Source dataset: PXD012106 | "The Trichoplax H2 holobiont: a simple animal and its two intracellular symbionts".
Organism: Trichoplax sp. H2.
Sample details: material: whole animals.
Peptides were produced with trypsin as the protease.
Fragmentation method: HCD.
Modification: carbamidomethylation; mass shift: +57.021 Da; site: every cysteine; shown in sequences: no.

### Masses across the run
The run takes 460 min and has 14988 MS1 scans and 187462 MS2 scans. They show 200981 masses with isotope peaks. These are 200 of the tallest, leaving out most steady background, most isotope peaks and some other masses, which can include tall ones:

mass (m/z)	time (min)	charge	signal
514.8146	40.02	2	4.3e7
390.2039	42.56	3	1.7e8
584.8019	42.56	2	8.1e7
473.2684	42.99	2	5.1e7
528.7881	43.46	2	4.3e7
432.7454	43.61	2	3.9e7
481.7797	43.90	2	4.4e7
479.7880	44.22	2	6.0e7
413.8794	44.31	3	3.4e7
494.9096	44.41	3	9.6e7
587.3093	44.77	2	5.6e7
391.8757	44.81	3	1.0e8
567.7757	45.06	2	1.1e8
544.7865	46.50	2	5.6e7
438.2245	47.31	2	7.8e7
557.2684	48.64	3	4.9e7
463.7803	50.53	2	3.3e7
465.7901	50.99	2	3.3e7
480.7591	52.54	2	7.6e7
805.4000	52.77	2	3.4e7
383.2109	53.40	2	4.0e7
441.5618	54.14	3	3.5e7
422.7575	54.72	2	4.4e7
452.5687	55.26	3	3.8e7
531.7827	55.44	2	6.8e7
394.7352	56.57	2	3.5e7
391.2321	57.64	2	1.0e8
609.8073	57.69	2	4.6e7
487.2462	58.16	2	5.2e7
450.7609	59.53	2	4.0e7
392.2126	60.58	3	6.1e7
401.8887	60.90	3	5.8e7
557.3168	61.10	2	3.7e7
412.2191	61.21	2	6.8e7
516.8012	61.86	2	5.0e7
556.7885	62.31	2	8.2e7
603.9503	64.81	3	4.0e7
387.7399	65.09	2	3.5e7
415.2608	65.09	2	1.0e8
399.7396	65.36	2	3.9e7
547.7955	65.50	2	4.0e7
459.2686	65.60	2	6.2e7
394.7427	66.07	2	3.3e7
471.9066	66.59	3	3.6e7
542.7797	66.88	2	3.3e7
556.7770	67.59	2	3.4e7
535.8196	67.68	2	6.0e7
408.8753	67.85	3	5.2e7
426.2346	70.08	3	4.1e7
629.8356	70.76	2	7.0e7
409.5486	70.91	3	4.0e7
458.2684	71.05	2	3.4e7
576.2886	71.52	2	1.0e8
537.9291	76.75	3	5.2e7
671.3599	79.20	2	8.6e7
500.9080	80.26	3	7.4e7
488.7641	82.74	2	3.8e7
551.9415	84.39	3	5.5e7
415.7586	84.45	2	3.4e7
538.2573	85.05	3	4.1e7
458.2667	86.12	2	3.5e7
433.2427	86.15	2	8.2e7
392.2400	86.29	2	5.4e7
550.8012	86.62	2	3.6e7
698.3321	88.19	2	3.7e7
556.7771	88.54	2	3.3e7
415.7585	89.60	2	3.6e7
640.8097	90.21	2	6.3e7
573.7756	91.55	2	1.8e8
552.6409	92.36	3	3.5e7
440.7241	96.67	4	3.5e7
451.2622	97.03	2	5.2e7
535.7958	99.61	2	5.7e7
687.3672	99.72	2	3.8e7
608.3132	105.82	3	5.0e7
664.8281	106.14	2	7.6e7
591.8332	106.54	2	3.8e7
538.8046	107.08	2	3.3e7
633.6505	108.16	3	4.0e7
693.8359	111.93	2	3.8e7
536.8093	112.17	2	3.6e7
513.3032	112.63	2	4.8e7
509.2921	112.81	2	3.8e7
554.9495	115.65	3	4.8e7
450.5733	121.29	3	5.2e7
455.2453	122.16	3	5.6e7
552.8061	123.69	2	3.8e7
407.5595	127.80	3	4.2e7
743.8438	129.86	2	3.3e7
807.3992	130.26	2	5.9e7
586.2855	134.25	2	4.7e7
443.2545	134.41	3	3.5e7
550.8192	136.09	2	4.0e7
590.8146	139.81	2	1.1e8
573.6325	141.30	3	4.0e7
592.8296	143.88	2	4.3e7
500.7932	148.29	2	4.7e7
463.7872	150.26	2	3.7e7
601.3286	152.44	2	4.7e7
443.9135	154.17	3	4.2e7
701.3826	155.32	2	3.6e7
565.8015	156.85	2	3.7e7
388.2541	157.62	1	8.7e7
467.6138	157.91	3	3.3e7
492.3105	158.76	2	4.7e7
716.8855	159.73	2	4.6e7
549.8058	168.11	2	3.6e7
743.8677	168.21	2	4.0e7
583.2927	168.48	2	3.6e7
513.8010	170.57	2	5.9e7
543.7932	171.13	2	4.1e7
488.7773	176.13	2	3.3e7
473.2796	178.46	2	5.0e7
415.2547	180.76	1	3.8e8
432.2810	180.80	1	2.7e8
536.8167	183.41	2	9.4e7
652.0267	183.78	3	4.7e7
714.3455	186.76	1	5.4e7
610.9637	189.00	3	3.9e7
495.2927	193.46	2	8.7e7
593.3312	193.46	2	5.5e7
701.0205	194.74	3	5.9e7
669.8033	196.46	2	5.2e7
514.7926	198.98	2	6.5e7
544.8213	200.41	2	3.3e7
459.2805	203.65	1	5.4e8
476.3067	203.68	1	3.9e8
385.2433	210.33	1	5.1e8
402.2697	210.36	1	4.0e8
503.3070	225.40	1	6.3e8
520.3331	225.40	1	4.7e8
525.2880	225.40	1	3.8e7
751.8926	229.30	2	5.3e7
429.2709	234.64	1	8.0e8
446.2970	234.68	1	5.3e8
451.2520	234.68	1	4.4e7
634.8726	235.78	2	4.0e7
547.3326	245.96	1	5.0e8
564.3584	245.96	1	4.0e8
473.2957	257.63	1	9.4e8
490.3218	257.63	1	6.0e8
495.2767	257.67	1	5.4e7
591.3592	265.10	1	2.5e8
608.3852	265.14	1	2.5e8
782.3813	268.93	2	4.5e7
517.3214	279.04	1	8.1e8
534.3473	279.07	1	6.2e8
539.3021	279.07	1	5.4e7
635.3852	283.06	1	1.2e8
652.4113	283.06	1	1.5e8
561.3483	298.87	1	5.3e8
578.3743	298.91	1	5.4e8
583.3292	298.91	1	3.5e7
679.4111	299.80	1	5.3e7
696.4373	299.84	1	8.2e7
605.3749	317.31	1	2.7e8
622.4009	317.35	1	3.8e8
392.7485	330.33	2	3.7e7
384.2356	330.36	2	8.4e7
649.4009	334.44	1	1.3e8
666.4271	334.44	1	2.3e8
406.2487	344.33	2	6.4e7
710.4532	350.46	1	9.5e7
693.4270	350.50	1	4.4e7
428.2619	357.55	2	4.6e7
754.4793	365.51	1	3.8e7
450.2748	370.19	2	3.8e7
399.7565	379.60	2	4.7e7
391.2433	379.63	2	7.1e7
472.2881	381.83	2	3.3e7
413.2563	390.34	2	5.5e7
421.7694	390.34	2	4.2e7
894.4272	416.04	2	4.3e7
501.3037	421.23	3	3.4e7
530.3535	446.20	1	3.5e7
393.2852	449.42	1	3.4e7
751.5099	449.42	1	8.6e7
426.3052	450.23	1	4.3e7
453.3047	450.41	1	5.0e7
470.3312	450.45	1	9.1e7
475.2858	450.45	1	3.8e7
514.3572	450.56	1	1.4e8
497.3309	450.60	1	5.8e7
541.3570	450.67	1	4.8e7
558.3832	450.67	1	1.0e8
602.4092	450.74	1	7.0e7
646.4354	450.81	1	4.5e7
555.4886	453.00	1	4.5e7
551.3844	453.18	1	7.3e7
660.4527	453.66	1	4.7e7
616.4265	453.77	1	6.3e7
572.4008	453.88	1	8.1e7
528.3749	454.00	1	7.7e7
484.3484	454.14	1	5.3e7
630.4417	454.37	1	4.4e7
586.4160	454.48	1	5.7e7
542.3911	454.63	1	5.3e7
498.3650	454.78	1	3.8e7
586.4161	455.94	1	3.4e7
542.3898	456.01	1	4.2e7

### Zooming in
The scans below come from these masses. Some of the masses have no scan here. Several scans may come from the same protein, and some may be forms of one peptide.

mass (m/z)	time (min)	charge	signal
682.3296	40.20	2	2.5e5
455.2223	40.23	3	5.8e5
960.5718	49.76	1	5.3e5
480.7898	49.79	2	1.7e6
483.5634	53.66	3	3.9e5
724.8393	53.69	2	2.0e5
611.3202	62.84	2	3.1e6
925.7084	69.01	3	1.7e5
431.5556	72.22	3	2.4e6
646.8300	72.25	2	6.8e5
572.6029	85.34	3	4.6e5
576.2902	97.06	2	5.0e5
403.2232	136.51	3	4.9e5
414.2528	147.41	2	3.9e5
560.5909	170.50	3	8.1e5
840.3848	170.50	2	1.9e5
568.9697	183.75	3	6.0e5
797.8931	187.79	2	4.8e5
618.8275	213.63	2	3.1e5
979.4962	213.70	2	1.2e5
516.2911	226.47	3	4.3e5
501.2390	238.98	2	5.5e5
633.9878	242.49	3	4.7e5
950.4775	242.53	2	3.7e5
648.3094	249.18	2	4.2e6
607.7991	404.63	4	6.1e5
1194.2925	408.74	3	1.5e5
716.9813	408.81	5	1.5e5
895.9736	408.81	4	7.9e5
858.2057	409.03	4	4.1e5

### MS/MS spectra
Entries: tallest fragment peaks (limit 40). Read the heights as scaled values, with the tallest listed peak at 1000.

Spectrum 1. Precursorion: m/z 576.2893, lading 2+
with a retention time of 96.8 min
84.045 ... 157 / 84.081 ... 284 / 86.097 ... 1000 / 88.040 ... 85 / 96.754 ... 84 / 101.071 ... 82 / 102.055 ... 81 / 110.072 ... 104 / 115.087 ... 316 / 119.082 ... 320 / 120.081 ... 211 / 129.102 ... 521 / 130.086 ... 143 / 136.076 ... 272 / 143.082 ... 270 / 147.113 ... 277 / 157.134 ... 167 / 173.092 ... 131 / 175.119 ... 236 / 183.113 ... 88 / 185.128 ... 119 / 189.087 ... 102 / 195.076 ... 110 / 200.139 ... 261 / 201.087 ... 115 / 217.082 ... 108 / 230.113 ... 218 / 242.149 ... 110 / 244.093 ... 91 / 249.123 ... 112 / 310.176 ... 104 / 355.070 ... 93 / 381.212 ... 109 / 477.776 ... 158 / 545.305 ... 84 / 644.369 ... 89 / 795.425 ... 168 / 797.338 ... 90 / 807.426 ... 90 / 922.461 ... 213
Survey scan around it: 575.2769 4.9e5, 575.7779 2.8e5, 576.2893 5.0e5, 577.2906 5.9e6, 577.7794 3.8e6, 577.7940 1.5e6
Possible identities:
#1 TQDYVQEIR: 0.99
Explained peaks: 175.119 is y1 +R; 545.305 is y4 +QEI; 644.369 is y5 +V; 807.426 is y6 +Y; 922.461 is y7 +D; 230.113 is b2 +TQ; 84.045 is Imm-E-H2O; 86.097 is Imm-L/I; 88.040 is Imm-D; 101.071 is Imm-Q; 102.055 is Imm-E; 136.076 is Imm-Y

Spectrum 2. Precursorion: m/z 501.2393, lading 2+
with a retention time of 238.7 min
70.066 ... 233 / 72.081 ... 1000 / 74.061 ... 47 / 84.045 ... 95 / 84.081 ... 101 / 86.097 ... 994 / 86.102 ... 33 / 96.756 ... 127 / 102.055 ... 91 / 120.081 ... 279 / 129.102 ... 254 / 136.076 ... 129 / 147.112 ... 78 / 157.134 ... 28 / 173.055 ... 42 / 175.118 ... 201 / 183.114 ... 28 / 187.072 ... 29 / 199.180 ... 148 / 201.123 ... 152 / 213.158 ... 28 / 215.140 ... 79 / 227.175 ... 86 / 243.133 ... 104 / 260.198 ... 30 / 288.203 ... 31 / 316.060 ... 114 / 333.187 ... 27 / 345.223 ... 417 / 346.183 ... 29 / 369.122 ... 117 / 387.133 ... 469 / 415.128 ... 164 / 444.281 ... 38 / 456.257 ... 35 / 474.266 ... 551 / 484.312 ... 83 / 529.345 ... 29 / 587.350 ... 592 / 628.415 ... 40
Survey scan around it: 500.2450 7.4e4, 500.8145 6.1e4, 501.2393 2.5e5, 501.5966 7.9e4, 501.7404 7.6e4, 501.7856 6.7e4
Possible identities: no reliable match

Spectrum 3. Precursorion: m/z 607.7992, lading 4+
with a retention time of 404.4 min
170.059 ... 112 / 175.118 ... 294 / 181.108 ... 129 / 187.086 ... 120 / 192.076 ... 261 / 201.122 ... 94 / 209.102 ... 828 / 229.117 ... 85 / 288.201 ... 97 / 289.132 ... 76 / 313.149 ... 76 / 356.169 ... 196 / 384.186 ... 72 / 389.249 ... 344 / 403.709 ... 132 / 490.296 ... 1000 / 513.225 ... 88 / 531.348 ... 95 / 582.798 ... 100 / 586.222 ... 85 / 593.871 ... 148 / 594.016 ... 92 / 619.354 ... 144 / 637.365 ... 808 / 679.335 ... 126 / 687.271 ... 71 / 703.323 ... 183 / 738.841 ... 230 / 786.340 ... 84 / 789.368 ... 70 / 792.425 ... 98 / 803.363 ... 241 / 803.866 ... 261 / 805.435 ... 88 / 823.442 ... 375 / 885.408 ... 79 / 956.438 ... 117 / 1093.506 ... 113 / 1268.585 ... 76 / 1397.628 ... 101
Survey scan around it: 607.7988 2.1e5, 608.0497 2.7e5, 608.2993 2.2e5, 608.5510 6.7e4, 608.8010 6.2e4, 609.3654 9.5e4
Possible identities:
#1 AHFDDTVGIHPTNAEWFTTLR: 0.99
Explained peaks: 175.118 is y1 +R; 288.201 is y2 +L; 389.249 is y3 +T; 490.296 is y4 +T; 637.365 is y5 +F; 823.442 is y6 +W; 209.102 is b2 +AH; 356.169 is b3 +F; 586.222 is b5 +DD; 687.271 is b6 +T; 786.340 is b7 +V; 956.438 is b9 +GI; 1093.506 is b10 +H; 703.323 is b13²⁺ +PTN; 738.841 is b14²⁺ +A; 803.363 is b15²⁺ +E; 619.354 is y5-H2O; 805.435 is y6-H2O; 403.709 is y6-NH3²⁺; 181.108 is a2; 201.122 is internal TV; 313.149 is internal PTN; 384.186 is internal PTNA; 513.225 is internal PTNAE; 803.866 is b15²⁺ iso1

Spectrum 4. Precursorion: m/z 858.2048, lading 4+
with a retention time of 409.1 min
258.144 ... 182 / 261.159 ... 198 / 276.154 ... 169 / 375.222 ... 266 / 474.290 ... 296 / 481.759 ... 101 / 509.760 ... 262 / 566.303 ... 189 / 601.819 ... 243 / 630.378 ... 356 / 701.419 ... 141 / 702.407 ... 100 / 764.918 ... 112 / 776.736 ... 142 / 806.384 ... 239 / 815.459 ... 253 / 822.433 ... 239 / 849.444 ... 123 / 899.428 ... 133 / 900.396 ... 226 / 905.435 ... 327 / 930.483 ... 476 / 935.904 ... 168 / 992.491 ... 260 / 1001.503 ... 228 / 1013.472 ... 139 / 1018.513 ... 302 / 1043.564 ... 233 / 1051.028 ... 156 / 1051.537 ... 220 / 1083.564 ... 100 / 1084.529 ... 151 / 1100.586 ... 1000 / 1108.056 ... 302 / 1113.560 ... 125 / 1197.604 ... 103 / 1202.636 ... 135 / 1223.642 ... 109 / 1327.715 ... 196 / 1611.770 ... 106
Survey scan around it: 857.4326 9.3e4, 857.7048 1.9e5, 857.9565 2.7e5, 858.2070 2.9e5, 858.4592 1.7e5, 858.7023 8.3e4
Possible identities:
#1 AQDKFDTVLLAIGRDPCTVNIGLDNAGVVVEK as its M+2 isotope: 0.99
Explained peaks: 276.154 is y2 +EK; 375.222 is y3 +V; 474.290 is y4 +V; 630.378 is y6 +GV; 701.419 is y7 +A; 815.459 is y8 +N; 930.483 is y9 +D; 1043.564 is y10 +L; 1100.586 is y11 +G; 1327.715 is y13 +NI; 1113.560 is y21²⁺; 905.435 is b8; 1018.513 is b9 +L; 509.760 is b9²⁺; 566.303 is b10²⁺ +L; 1202.636 is b11 +A; 601.819 is b11²⁺; 764.918 is b14²⁺ +IGR; 822.433 is b15²⁺ +D; 1001.503 is b18²⁺ +PCT; 1051.028 is b19²⁺ +V; 1108.056 is b20²⁺ +N; 776.736 is b21³⁺ +I; 1051.537 is b30³⁺; 258.144 is y2-H2O; 1083.564 is y11-NH3; 992.491 is b18-H2O²⁺

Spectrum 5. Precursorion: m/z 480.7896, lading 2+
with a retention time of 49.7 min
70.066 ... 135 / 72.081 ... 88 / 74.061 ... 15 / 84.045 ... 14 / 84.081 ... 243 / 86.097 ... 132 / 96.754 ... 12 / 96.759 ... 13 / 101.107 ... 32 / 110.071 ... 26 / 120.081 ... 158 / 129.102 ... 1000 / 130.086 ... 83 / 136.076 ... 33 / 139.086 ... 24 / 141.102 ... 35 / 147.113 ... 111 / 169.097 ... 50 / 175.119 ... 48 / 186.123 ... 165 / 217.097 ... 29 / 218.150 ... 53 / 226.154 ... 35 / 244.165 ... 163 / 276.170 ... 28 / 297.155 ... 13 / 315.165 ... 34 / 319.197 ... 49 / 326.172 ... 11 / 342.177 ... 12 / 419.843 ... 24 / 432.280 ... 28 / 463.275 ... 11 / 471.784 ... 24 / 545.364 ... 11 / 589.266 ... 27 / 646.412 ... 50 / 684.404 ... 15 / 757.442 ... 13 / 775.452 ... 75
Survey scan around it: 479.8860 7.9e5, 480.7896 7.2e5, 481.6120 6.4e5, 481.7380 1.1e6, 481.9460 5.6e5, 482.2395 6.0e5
Possible identities:
#1 GKETLLTAK: 0.99
Explained peaks: 147.113 is y1 +K; 218.150 is y2 +A; 319.197 is y3 +T; 432.280 is y4 +L; 545.364 is y5 +L; 646.412 is y6 +T; 775.452 is y7 +E; 186.123 is b2 +GK; 315.165 is b3 +E; 129.102 is y1-H2O; 130.086 is y1-NH3; 757.442 is y7-H2O; 169.097 is b2-NH3; 297.155 is b3-H2O; 471.784 is p-H2O²⁺; 74.061 is Imm-T; 84.045 is Imm-E-H2O; 84.081 is Imm-K-NH3; 86.097 is Imm-L/I; 101.107 is Imm-K

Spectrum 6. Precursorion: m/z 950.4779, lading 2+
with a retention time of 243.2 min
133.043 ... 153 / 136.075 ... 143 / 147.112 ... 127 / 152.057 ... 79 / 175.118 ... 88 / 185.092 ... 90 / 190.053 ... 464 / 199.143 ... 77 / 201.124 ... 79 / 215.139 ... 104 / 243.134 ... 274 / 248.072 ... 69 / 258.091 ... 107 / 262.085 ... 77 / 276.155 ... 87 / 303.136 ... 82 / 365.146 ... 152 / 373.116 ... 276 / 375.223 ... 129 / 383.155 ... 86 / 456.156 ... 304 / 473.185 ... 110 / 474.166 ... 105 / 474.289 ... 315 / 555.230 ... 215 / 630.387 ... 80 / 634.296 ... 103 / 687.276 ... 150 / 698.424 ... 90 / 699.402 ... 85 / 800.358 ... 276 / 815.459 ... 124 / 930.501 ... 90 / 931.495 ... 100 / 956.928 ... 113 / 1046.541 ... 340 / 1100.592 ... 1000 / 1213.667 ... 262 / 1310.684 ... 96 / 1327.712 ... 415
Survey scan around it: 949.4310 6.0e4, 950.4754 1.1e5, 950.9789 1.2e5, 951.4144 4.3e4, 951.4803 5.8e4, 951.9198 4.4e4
Possible identities:
#1 DPCTVNIGLDNAGVVVEK: 0.99
Explained peaks: 147.112 is y1 +K; 276.155 is y2 +E; 375.223 is y3 +V; 474.289 is y4 +V; 630.387 is y6 +GV; 815.459 is y8 +NA; 930.501 is y9 +D; 1100.592 is y11 +GL; 1213.667 is y12 +I; 1327.712 is y13 +N; 373.116 is b3 +DPC; 474.166 is b4 +T; 687.276 is b6 +VN; 800.358 is b7 +I; 1310.684 is y13-NH3; 456.156 is b4-H2O; 555.230 is b5-H2O; 185.092 is a2; 199.143 is internal VV; 201.124 is internal TV; 258.091 is internal PC; 262.085 is internal CT; 133.043 is Imm-C(cam)

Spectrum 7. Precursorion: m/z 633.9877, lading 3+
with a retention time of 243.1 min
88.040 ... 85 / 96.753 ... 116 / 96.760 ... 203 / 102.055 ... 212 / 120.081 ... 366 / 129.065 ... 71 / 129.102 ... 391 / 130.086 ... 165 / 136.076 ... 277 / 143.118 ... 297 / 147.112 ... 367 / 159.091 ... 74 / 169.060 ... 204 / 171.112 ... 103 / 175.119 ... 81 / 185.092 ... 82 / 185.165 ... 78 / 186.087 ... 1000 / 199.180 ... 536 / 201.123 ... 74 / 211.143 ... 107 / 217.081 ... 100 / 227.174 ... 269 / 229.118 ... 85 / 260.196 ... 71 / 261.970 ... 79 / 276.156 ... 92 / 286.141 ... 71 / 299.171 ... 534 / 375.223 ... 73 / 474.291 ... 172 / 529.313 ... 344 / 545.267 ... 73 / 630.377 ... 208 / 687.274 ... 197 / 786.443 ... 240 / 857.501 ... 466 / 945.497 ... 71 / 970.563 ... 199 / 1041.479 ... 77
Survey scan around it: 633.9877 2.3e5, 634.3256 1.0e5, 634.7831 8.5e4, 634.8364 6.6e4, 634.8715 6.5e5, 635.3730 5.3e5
Same neutral mass as scan 6, at another charge and at about the same time. Shared peaks include that scan's b6, y1, y2, y3, y4 and y6.
Possible identities:
#1 DPCTVNIGLDNAGVVVEK: 0.90
Explained peaks: 147.112 is y1 +K; 276.156 is y2 +E; 375.223 is y3 +V; 474.291 is y4 +V; 630.377 is y6 +GV; 687.274 is b6; 129.102 is y1-H2O; 130.086 is y1-NH3; 88.040 is a1; 185.092 is a2; 102.055 is Imm-E
Probable second peptide in the scan: GQLIAVSAPWVK, charge 2, m/z 634.87; its peaks: 186.087 is b2; 299.171 is b3; 529.313 is y4; 786.443 is y7; 970.563 is y9

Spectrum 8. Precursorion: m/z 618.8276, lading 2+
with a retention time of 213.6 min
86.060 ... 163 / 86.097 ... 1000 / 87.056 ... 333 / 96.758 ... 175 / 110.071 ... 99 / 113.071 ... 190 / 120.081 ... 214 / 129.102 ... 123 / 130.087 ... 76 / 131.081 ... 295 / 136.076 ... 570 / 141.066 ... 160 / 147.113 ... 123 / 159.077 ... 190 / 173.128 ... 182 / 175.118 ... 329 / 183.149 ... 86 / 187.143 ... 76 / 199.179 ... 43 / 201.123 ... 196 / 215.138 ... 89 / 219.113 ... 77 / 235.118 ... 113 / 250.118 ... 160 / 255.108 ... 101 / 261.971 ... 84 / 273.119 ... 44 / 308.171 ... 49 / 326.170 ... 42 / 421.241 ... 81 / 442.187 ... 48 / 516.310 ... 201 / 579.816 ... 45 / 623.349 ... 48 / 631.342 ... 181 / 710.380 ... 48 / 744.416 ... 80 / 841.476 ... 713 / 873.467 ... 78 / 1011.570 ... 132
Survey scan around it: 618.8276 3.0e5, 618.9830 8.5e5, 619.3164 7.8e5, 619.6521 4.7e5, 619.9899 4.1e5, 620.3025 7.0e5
Possible identities:
#1 LSYDDAIQALK: 0.90
Explained peaks: 147.113 is y1 +K; 873.467 is y8; 201.123 is b2 +LS; 129.102 is y1-H2O; 130.087 is y1-NH3; 173.128 is a2; 86.097 is Imm-L/I; 136.076 is Imm-Y
Probable second peptide in the scan: GTNYSSPHGIPIDLLDR, charge 3, m/z 618.98; its peaks: 159.077 is b2; 175.118 is y1; 273.119 is b3; 516.310 is y4; 631.342 is y5; 841.476 is y7

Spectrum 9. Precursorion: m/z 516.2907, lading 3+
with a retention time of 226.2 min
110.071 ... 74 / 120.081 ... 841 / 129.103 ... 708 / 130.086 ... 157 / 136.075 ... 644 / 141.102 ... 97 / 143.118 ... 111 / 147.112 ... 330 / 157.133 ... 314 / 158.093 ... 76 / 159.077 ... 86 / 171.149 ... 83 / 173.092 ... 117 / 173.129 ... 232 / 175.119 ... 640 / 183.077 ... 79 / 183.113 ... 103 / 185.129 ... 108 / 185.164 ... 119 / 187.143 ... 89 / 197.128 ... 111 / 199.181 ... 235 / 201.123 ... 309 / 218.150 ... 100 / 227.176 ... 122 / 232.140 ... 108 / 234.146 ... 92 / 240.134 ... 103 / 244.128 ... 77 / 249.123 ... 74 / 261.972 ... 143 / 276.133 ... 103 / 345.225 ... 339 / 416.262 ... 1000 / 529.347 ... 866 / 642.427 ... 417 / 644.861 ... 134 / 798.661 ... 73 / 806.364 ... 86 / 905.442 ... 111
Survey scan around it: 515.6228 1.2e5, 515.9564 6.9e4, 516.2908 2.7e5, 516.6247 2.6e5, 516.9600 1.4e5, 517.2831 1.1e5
Possible identities:
#1 AQDKFDTVLLAIGR: 0.99
Explained peaks: 175.119 is y1 +R; 232.140 is y2 +G; 345.225 is y3 +I; 416.262 is y4 +A; 529.347 is y5 +L; 642.427 is y6 +L; 806.364 is b7; 905.442 is b8 +V; 158.093 is y1-NH3; 183.077 is b2-NH3; 157.133 is internal LA-CO; 173.129 is internal TV-CO; 183.113 is internal TV-H2O; 185.129 is internal LA; 199.181 is internal LL-CO; 201.123 is internal TV; 227.176 is internal LL; 244.128 is internal DK; 120.081 is Imm-F

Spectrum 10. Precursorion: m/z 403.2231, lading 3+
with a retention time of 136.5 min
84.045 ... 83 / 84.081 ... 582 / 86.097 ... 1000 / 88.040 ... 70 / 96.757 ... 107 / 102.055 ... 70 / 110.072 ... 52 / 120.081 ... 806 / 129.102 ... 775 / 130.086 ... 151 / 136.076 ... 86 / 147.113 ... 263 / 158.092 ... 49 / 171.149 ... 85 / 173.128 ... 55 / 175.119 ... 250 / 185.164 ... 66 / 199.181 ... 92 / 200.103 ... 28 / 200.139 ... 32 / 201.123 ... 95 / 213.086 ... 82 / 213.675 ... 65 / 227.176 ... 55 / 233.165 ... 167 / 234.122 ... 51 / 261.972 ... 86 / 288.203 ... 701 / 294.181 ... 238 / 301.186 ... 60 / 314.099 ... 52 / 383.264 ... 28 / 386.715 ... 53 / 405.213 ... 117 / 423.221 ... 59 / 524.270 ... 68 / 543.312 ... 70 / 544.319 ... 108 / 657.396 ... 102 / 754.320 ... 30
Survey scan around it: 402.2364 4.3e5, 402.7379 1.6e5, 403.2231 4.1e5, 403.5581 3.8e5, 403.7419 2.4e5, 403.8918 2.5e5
Possible identities: not identified

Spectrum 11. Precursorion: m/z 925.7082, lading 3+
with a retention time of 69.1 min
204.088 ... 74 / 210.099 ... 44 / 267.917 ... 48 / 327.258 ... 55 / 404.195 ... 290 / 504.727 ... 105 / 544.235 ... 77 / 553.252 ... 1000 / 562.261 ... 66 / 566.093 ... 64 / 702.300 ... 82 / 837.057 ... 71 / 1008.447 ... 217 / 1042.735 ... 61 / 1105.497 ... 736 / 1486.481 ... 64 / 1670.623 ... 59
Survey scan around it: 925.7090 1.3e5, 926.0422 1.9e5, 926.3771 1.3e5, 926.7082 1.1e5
Possible identities:
#1 KAVCCQDGSSNTN[+0.9840]SCPPGYEASPCK: 0.25
#2 KAVCCQDGSSN[+0.9840]TNSCPPGYEASPCK: 0.25
#3 KAVCCQ[+0.9840]DGSSNTNSCPPGYEASPCK: 0.05
Explained peaks for the leading candidate: 404.195 is y3 +PCK; 562.261 is y5 +AS; 1008.447 is y9; 504.727 is y9²⁺; 1105.497 is y10 +P; 553.252 is y10²⁺; 1670.623 is b15

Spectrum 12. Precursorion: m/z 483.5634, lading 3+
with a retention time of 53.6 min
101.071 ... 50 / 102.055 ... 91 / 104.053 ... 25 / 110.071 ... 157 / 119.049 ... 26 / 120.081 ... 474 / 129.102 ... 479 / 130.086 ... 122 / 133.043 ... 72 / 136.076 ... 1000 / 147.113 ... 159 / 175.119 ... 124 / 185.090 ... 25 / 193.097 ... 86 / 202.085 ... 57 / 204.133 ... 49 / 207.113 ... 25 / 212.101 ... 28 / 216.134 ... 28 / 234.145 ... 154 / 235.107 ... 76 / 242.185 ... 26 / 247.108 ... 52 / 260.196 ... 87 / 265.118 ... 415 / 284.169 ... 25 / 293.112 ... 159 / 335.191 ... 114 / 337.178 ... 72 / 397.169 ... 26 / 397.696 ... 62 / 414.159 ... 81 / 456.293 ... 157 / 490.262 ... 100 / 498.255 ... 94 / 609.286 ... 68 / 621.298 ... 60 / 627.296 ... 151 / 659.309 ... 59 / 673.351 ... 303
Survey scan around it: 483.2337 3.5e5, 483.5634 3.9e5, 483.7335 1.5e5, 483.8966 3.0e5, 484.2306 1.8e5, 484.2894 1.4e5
Possible identities:
#1 LKEACGYEYTSK: 0.98
Explained peaks: 147.113 is y1 +K; 234.145 is y2 +S; 335.191 is y3 +T; 498.255 is y4 +Y; 627.296 is y5 +E; 242.185 is b2 +LK; 659.309 is b6; 129.102 is y1-H2O; 130.086 is y1-NH3; 216.134 is y2-H2O; 609.286 is y5-H2O; 102.055 is Imm-E; 133.043 is Imm-C(cam); 136.076 is Imm-Y

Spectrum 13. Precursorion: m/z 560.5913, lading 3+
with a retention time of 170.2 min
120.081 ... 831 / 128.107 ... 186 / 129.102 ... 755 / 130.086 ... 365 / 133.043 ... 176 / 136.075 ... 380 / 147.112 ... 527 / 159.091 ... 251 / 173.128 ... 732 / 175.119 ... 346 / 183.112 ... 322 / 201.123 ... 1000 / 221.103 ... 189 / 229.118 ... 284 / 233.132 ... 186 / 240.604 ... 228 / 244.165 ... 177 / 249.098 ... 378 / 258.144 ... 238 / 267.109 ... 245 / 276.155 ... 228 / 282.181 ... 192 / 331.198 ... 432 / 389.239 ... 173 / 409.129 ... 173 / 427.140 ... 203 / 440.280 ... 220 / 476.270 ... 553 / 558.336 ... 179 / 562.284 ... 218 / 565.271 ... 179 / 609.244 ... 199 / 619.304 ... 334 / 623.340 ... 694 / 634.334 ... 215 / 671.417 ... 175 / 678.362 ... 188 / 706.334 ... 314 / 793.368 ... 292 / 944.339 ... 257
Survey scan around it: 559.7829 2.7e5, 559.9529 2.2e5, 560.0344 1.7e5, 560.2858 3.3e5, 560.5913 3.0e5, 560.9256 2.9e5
Possible identities:
#1 EHCVTSDDLFSLEK: 0.99
Explained peaks: 147.112 is y1 +K; 276.155 is y2 +E; 389.239 is y3 +L; 476.270 is y4 +S; 623.340 is y5 +F; 267.109 is b2 +EH; 427.140 is b3 +C; 944.339 is b8; 129.102 is y1-H2O; 130.086 is y1-NH3; 258.144 is y2-H2O; 249.098 is b2-H2O; 409.129 is b3-H2O; 609.244 is b5-H2O; 120.081 is Imm-F; 133.043 is Imm-C(cam)
Probable second peptide in the scan: VTVAGWGTLSSGGSSPSK, charge 3, m/z 559.95; its peaks: 201.123 is b2; 331.198 is y3; 562.284 is y6; 619.304 is y7; 706.334 is y8; 793.368 is y9

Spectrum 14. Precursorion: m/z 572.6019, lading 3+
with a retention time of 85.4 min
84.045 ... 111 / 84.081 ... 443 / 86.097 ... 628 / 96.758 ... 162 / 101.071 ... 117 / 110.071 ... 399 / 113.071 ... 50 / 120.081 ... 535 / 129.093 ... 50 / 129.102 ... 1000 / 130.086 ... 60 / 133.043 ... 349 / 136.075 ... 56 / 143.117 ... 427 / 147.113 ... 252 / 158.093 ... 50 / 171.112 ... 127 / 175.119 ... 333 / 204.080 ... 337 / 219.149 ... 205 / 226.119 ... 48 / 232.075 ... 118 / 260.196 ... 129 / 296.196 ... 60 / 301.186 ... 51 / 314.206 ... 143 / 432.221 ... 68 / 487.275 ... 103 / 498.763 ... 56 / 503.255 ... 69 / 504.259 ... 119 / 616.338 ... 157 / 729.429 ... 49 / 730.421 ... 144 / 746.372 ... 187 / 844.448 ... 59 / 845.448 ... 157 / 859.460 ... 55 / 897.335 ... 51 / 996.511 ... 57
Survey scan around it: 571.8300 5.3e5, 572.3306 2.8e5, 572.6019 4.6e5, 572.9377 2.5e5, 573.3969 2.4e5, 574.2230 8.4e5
Possible identities:
#1 CACQSIHINSIQER: 0.90
Explained peaks: 175.119 is y1 +R; 432.221 is y3 +QE; 746.372 is y6 +NSI; 859.460 is y7 +I; 996.511 is y8 +H; 498.763 is y8²⁺; 232.075 is b2 +CA; 158.093 is y1-NH3; 133.043 is a1; 204.080 is a2; 84.045 is Imm-E-H2O; 86.097 is Imm-L/I; 101.071 is Imm-Q; 110.071 is Imm-H

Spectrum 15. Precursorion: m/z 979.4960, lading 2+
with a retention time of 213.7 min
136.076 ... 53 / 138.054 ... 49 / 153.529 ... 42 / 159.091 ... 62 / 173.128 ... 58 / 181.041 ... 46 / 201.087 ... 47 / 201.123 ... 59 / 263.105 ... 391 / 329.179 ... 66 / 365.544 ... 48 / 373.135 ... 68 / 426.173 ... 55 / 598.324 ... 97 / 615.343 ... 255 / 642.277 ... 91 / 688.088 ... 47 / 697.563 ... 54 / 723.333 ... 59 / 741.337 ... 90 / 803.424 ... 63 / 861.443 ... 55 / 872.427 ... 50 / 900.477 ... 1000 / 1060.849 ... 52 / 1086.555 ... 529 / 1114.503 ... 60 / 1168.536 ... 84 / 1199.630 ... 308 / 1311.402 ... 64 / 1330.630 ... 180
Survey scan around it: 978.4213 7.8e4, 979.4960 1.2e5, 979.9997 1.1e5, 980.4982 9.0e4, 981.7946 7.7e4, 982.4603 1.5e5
Possible identities:
#1 SIQEDSVIWPSTPSGGVAK: 0.90
Explained peaks: 615.343 is y7; 803.424 is y9 +ST; 900.477 is y10 +P; 1086.555 is y11 +W; 1199.630 is y12 +I; 201.123 is b2 +SI; 329.179 is b3 +Q; 872.427 is b8; 598.324 is y7-NH3; 642.277 is b6-H2O; 741.337 is b7-H2O; 173.128 is a2; 373.135 is internal QED; 159.091 is Imm-W

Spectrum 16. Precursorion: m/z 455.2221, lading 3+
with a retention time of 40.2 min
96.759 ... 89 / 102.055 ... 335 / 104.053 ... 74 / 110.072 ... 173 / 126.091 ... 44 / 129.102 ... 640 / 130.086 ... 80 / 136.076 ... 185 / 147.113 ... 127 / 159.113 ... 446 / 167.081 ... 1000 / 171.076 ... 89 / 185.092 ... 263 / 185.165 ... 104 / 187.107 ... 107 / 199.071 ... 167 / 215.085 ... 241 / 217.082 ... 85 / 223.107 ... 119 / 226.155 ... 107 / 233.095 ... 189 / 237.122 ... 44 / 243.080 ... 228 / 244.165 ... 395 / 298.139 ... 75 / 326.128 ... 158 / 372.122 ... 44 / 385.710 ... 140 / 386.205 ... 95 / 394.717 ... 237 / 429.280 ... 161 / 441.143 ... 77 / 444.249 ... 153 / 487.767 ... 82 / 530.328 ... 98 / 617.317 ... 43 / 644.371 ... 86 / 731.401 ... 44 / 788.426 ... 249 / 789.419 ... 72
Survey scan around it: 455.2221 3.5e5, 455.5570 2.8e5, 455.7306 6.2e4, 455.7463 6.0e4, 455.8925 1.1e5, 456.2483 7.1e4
Possible identities:
#1 EMESVGSNTGKPK: 0.99
Explained peaks: 147.113 is y1 +K; 244.165 is y2 +P; 429.280 is y4 +GK; 530.328 is y5 +T; 644.371 is y6 +N; 731.401 is y7 +S; 788.426 is y8 +G; 394.717 is y8²⁺; 444.249 is y9²⁺ +V; 487.767 is y10²⁺ +S; 129.102 is y1-H2O; 130.086 is y1-NH3; 226.155 is y2-H2O; 385.710 is y8-H2O²⁺; 386.205 is y8-NH3²⁺; 243.080 is b2-H2O; 372.122 is b3-H2O; 102.055 is a1; 233.095 is a2; 104.053 is Imm-M

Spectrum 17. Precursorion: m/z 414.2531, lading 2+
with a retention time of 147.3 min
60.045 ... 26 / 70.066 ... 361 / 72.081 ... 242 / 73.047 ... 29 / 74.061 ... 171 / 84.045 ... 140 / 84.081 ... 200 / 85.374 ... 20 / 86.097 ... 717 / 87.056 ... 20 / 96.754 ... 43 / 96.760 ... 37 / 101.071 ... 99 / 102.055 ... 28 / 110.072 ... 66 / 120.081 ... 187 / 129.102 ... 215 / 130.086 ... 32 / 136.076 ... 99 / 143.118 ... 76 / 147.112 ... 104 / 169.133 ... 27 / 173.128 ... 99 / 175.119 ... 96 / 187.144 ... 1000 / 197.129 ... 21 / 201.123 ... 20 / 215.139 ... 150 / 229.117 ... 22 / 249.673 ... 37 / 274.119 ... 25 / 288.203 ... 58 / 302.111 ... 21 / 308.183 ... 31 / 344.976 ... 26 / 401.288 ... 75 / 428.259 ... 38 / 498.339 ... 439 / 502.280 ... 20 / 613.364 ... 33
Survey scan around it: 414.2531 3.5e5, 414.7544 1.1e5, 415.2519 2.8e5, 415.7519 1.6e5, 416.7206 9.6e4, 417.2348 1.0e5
Possible identities:
#1 TLDPLLR: 0.99
Explained peaks: 175.119 is y1 +R; 288.203 is y2 +L; 401.288 is y3 +L; 498.339 is y4 +P; 249.673 is y4²⁺; 613.364 is y5 +D; 215.139 is b2 +TL; 197.129 is b2-H2O; 74.061 is a1; 187.144 is a2; 201.123 is internal LD-CO; 229.117 is internal LD; 70.066 is Imm-P; 86.097 is Imm-L/I

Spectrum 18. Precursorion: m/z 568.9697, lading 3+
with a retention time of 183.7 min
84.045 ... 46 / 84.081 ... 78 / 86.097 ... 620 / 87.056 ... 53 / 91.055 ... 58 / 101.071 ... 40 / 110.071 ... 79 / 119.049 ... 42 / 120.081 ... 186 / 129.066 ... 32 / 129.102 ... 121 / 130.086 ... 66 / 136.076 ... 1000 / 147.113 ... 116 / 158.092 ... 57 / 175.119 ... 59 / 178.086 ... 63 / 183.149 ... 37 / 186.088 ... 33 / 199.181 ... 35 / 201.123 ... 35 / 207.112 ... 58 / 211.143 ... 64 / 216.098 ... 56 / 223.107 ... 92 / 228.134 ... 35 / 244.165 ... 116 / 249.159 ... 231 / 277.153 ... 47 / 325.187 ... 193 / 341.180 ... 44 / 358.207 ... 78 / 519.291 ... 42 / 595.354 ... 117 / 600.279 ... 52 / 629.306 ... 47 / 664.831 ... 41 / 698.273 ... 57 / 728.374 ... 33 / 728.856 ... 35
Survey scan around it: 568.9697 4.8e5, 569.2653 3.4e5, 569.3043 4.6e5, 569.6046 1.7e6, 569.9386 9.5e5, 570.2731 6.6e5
Possible identities:
#1 YLNAYGTLVDPHTIK: 0.60
Explained peaks: 147.113 is y1 +K; 595.354 is y5; 277.153 is b2 +YL; 129.102 is y1-H2O; 130.086 is y1-NH3; 249.159 is a2; 158.092 is internal NA-CO; 186.088 is internal NA; 228.134 is internal LN; 84.081 is Imm-K-NH3; 86.097 is Imm-L/I; 87.056 is Imm-N; 110.071 is Imm-H; 136.076 is Imm-Y

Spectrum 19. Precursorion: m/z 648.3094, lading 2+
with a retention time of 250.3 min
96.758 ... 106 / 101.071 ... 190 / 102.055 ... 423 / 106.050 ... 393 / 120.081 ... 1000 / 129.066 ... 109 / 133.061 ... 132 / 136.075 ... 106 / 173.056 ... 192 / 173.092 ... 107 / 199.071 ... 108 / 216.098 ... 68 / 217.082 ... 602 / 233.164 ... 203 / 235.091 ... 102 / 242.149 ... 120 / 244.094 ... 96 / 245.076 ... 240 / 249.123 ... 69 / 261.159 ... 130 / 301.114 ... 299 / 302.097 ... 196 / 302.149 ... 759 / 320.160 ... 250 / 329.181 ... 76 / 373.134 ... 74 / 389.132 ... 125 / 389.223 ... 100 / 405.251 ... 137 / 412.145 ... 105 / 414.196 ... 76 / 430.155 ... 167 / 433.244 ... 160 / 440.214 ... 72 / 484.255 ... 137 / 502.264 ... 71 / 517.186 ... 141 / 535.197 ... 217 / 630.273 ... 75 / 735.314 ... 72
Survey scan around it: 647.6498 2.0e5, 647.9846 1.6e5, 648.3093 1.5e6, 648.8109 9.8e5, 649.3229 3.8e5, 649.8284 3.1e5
Possible identities: unassigned

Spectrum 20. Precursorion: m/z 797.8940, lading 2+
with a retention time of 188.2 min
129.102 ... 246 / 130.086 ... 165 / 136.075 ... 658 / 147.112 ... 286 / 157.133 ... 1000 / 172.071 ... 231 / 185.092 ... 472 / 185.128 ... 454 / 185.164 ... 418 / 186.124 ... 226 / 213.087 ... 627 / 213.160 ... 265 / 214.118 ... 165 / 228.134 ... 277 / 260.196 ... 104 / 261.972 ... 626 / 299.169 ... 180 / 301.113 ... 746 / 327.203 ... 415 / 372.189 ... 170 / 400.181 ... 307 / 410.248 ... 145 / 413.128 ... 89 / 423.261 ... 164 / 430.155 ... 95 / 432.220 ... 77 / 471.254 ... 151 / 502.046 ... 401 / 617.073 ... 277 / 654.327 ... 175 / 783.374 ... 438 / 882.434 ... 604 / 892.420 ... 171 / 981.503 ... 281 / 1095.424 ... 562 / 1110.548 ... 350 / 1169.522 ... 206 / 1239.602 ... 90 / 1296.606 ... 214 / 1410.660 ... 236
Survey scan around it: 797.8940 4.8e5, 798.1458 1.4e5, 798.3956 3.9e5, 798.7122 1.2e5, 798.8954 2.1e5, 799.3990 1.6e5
Possible identities:
#1 VLNVNYTMLDNGNK: 0.90
Explained peaks: 147.112 is y1 +K; 432.220 is y4 +NGN; 892.420 is y8; 1169.522 is y10 +NY; 213.160 is b2 +VL; 327.203 is b3 +N; 129.102 is y1-H2O; 130.086 is y1-NH3; 185.164 is a2; 400.181 is internal LDNG; 136.075 is Imm-Y

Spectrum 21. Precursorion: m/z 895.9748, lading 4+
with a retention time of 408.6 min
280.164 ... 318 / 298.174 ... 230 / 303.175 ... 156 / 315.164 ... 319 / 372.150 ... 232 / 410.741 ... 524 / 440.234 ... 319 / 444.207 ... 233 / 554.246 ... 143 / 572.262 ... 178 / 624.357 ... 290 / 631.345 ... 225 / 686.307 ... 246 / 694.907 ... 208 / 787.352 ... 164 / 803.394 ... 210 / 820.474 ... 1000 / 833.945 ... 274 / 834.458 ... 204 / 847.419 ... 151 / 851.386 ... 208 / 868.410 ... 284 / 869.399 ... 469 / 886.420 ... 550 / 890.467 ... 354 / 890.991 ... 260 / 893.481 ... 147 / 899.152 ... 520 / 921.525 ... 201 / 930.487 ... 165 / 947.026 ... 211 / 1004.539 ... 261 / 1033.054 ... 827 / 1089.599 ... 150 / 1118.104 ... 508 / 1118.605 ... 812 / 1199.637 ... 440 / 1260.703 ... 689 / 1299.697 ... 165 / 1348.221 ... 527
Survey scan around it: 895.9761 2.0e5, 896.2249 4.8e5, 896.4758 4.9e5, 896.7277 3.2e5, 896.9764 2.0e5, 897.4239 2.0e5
Possible identities:
#1 TVNEQTNVPSIYGIGDILYDKPELTPVAIHAGR: 0.99
Explained peaks: 303.175 is y3 +AGR; 440.234 is y4 +H; 624.357 is y6 +AI; 820.474 is y8 +PV; 410.741 is y8²⁺; 921.525 is y9 +T; 1260.703 is y12 +PEL; 694.907 is y13²⁺ +K; 833.945 is y15²⁺ +YD; 947.026 is y17²⁺ +IL; 1004.539 is y18²⁺ +D; 1033.054 is y19²⁺ +G; 1089.599 is y20²⁺ +I; 1118.104 is y21²⁺ +G; 1199.637 is y22²⁺ +Y; 1299.697 is y24²⁺ +SI; 1348.221 is y25²⁺ +P; 899.152 is y25³⁺; 315.164 is b3 +TVN; 444.207 is b4 +E; 572.262 is b5 +Q; 787.352 is b7 +TN; 886.420 is b8 +V; 868.410 is b8-H2O; 869.399 is b8-NH3; 280.164 is internal PSI-H2O; 298.174 is internal PSI; 372.150 is internal NEQ; 631.345 is internal PSIYGI; 1118.605 is y21²⁺ iso1

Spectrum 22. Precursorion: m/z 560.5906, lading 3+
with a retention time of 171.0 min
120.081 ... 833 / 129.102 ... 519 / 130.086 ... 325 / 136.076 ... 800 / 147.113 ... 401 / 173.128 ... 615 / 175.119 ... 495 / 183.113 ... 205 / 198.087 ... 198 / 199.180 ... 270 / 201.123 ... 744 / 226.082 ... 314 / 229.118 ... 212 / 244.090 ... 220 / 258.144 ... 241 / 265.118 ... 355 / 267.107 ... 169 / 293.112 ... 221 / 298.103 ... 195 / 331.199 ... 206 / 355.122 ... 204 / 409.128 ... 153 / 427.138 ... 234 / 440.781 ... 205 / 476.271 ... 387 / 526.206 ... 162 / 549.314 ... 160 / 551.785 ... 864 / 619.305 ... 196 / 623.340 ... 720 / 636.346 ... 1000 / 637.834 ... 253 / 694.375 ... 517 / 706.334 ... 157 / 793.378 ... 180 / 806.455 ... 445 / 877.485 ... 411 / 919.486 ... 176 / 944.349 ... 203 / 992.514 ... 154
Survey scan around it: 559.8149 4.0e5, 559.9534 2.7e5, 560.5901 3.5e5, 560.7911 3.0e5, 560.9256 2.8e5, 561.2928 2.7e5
The same precursor as scan 13. The peaks in common include that scan's b2, b3, b8, y1, y4 and y5.
Possible identities:
#1 EHCVTSDDLFSLEK: 0.99
Explained peaks: 147.113 is y1 +K; 476.271 is y4 +SLE; 623.340 is y5 +F; 267.107 is b2 +EH; 427.138 is b3 +C; 526.206 is b4 +V; 944.349 is b8; 129.102 is y1-H2O; 130.086 is y1-NH3; 258.144 is y2-H2O; 409.128 is b3-H2O; 120.081 is Imm-F

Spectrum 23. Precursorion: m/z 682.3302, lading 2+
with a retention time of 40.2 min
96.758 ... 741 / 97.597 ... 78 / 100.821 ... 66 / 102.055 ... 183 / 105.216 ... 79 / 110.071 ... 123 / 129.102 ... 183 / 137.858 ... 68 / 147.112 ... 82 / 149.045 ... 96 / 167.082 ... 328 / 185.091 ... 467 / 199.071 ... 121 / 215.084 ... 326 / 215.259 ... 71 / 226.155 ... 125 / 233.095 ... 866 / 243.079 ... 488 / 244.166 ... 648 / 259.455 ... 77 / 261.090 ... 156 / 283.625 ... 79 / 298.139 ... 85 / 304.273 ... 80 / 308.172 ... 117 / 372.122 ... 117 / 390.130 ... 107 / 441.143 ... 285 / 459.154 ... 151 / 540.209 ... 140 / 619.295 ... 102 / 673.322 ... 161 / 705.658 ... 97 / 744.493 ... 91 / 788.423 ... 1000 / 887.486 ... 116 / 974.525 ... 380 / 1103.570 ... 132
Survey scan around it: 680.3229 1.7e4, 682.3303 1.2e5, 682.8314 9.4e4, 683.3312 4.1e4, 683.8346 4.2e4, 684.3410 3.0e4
Same neutral mass as scan 16, at another charge and at about the same time. The peaks in common include scan 16's y1, y2 and y8.
Possible identities:
#1 EMESVGSNTGKPK: 0.99
Explained peaks: 147.112 is y1 +K; 244.166 is y2 +P; 788.423 is y8; 887.486 is y9 +V; 974.525 is y10 +S; 1103.570 is y11 +E; 261.090 is b2 +EM; 390.130 is b3 +E; 129.102 is y1-H2O; 226.155 is y2-H2O; 243.079 is b2-H2O; 372.122 is b3-H2O; 459.154 is b4-H2O; 102.055 is a1; 233.095 is a2; 673.322 is p-H2O²⁺

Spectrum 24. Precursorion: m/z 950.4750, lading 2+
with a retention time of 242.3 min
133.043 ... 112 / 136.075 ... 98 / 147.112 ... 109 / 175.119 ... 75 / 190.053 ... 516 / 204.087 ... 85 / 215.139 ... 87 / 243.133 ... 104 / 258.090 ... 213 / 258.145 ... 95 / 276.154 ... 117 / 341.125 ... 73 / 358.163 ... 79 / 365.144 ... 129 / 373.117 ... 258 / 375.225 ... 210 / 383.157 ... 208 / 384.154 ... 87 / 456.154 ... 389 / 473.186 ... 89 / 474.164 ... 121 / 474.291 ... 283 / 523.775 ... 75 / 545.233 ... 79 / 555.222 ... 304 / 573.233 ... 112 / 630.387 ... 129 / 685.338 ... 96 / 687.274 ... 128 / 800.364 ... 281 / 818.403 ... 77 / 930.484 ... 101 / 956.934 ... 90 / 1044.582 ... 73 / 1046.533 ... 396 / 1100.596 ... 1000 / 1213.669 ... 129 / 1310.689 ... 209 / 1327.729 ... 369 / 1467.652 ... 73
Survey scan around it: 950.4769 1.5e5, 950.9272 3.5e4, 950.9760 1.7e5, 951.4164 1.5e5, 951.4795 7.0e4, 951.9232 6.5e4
The same precursor as scan 6. The peaks in common include scan 6's y2, y3, y4, y6, y9, y11, y12 and y13.
Possible identities:
#1 DPCTVNIGLDNAGVVVEK: 0.99
Explained peaks: 147.112 is y1 +K; 276.154 is y2 +E; 375.225 is y3 +V; 474.291 is y4 +V; 630.387 is y6 +GV; 930.484 is y9 +DNA; 1100.596 is y11 +GL; 1213.669 is y12 +I; 1327.729 is y13 +N; 373.117 is b3 +DPC; 474.164 is b4 +T; 573.233 is b5 +V; 687.274 is b6 +N; 800.364 is b7 +I; 258.145 is y2-H2O; 1310.689 is y13-NH3; 456.154 is b4-H2O; 555.222 is b5-H2O; 258.090 is internal PC; 133.043 is Imm-C(cam)

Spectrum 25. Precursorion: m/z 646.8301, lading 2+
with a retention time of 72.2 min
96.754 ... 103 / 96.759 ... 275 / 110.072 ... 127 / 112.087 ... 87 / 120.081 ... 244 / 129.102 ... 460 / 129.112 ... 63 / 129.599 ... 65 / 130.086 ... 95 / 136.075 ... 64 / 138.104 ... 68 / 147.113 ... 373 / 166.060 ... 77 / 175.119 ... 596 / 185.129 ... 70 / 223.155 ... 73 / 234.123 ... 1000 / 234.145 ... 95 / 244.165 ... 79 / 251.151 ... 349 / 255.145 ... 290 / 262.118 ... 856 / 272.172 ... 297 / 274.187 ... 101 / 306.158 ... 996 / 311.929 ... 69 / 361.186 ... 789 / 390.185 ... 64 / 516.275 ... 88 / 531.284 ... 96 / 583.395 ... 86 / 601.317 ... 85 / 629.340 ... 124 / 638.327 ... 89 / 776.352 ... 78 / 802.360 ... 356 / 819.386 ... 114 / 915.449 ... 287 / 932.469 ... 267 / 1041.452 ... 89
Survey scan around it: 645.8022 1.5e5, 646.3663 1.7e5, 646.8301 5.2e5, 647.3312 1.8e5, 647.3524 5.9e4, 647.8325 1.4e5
Possible identities:
#1 NFVISSGCRPR: 0.99
Explained peaks: 175.119 is y1 +R; 272.172 is y2 +P; 819.386 is y7; 932.469 is y8 +I; 516.275 is y9²⁺ +V; 262.118 is b2 +NF; 361.186 is b3 +V; 255.145 is y2-NH3; 802.360 is y7-NH3; 915.449 is y8-NH3; 234.123 is a2; 112.087 is Imm-R-NH3; 120.081 is Imm-F; 129.112 is Imm-R

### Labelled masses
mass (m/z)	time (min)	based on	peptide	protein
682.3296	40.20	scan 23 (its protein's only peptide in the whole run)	EMESVGSNTGKPK	Peptidyl-prolyl cis-trans isomerase (B3RML4) (rests on one peptide)
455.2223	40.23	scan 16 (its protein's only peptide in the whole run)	EMESVGSNTGKPK	Peptidyl-prolyl cis-trans isomerase (B3RML4) (rests on one peptide)
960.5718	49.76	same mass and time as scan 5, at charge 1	GKETLLTAK	thioredoxin-disulfide reductase (NADPH) (B3RJ06)
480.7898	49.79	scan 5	GKETLLTAK	thioredoxin-disulfide reductase (NADPH) (B3RJ06)
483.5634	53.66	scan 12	LKEACGYEYTSK	Cullin-1 (B3RQE1)
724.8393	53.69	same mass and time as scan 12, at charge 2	LKEACGYEYTSK	Cullin-1 (B3RQE1)
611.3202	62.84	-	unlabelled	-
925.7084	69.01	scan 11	KAVCCQDGSSNTN[+0.9840]SCPPGYEASPCK (only a guess)	G-protein coupled receptors family 2 profile 2 domain-containing protein (B3S6R4), if the peptide is right
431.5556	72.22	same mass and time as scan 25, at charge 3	NFVISSGCRPR	thioredoxin-disulfide reductase (NADPH) (B3RJ06)
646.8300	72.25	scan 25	NFVISSGCRPR	thioredoxin-disulfide reductase (NADPH) (B3RJ06)
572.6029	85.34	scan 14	CACQSIHINSIQER	G-protein coupled receptors family 2 profile 2 domain-containing protein (B3S6R4)
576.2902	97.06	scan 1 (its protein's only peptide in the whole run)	TQDYVQEIR	Enoyl reductase (ER) domain-containing protein (B3S6Q2) (rests on one peptide)
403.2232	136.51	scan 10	unlabelled	-
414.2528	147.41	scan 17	TLDPLLR	Cullin-1 (B3RQE1)
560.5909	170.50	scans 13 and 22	EHCVTSDDLFSLEK	thioredoxin-disulfide reductase (NADPH) (B3RJ06)
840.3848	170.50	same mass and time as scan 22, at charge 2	EHCVTSDDLFSLEK	thioredoxin-disulfide reductase (NADPH) (B3RJ06)
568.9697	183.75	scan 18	YLNAYGTLVDPHTIK (uncertain)	thioredoxin-disulfide reductase (NADPH) (B3RJ06), if the peptide is right
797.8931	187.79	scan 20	VLNVNYTMLDNGNK	thioredoxin-disulfide reductase (NADPH) (B3RJ06)
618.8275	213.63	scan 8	LSYDDAIQALK	G-protein coupled receptors family 2 profile 2 domain-containing protein (B3S6R4)
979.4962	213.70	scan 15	SIQEDSVIWPSTPSGGVAK	G-protein coupled receptors family 2 profile 2 domain-containing protein (B3S6R4)
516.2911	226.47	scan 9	AQDKFDTVLLAIGR	thioredoxin-disulfide reductase (NADPH) (B3RJ06)
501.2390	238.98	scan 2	unlabelled	-
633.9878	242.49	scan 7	DPCTVNIGLDNAGVVVEK	thioredoxin-disulfide reductase (NADPH) (B3RJ06)
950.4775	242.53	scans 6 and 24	DPCTVNIGLDNAGVVVEK	thioredoxin-disulfide reductase (NADPH) (B3RJ06)
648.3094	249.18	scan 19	unlabelled	-
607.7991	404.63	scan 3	AHFDDTVGIHPTNAEWFTTLR	thioredoxin-disulfide reductase (NADPH) (B3RJ06)
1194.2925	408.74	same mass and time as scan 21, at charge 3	TVNEQTNVPSIYGIGDILYDKPELTPVAIHAGR	thioredoxin-disulfide reductase (NADPH) (B3RJ06)
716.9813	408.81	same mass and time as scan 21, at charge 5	TVNEQTNVPSIYGIGDILYDKPELTPVAIHAGR	thioredoxin-disulfide reductase (NADPH) (B3RJ06)
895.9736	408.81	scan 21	TVNEQTNVPSIYGIGDILYDKPELTPVAIHAGR	thioredoxin-disulfide reductase (NADPH) (B3RJ06)
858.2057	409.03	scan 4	AQDKFDTVLLAIGRDPCTVNIGLDNAGVVVEK as its M+2 isotope	thioredoxin-disulfide reductase (NADPH) (B3RJ06)

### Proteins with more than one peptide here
- Scans 3, 4, 5, 6, 7, 9, 13, 20, 21, 22, 24 and 25: 9 peptides of thioredoxin-disulfide reductase (NADPH) (TRIADDRAFT_19325, B3RJ06, Trichoplax adhaerens). These scans cover residues 141-160, 169-182, 261-306, 312-344 and 455-475 of its 489 residues. Scan 18 may belong here too.
- Scans 8, 14 and 15: 3 peptides of G-protein coupled receptors family 2 profile 2 domain-containing protein (TRIADDRAFT_64227, B3S6R4, Trichoplax adhaerens). These scans cover residues 129-139, 224-242 and 280-293 of its 808 residues. Scan 11 may belong here too.
- Scans 12 and 17: 2 peptides of Cullin-1 (TRIADDRAFT_37264, B3RQE1, Trichoplax adhaerens). These scans cover residues 272-278 and 482-493 of its 761 residues.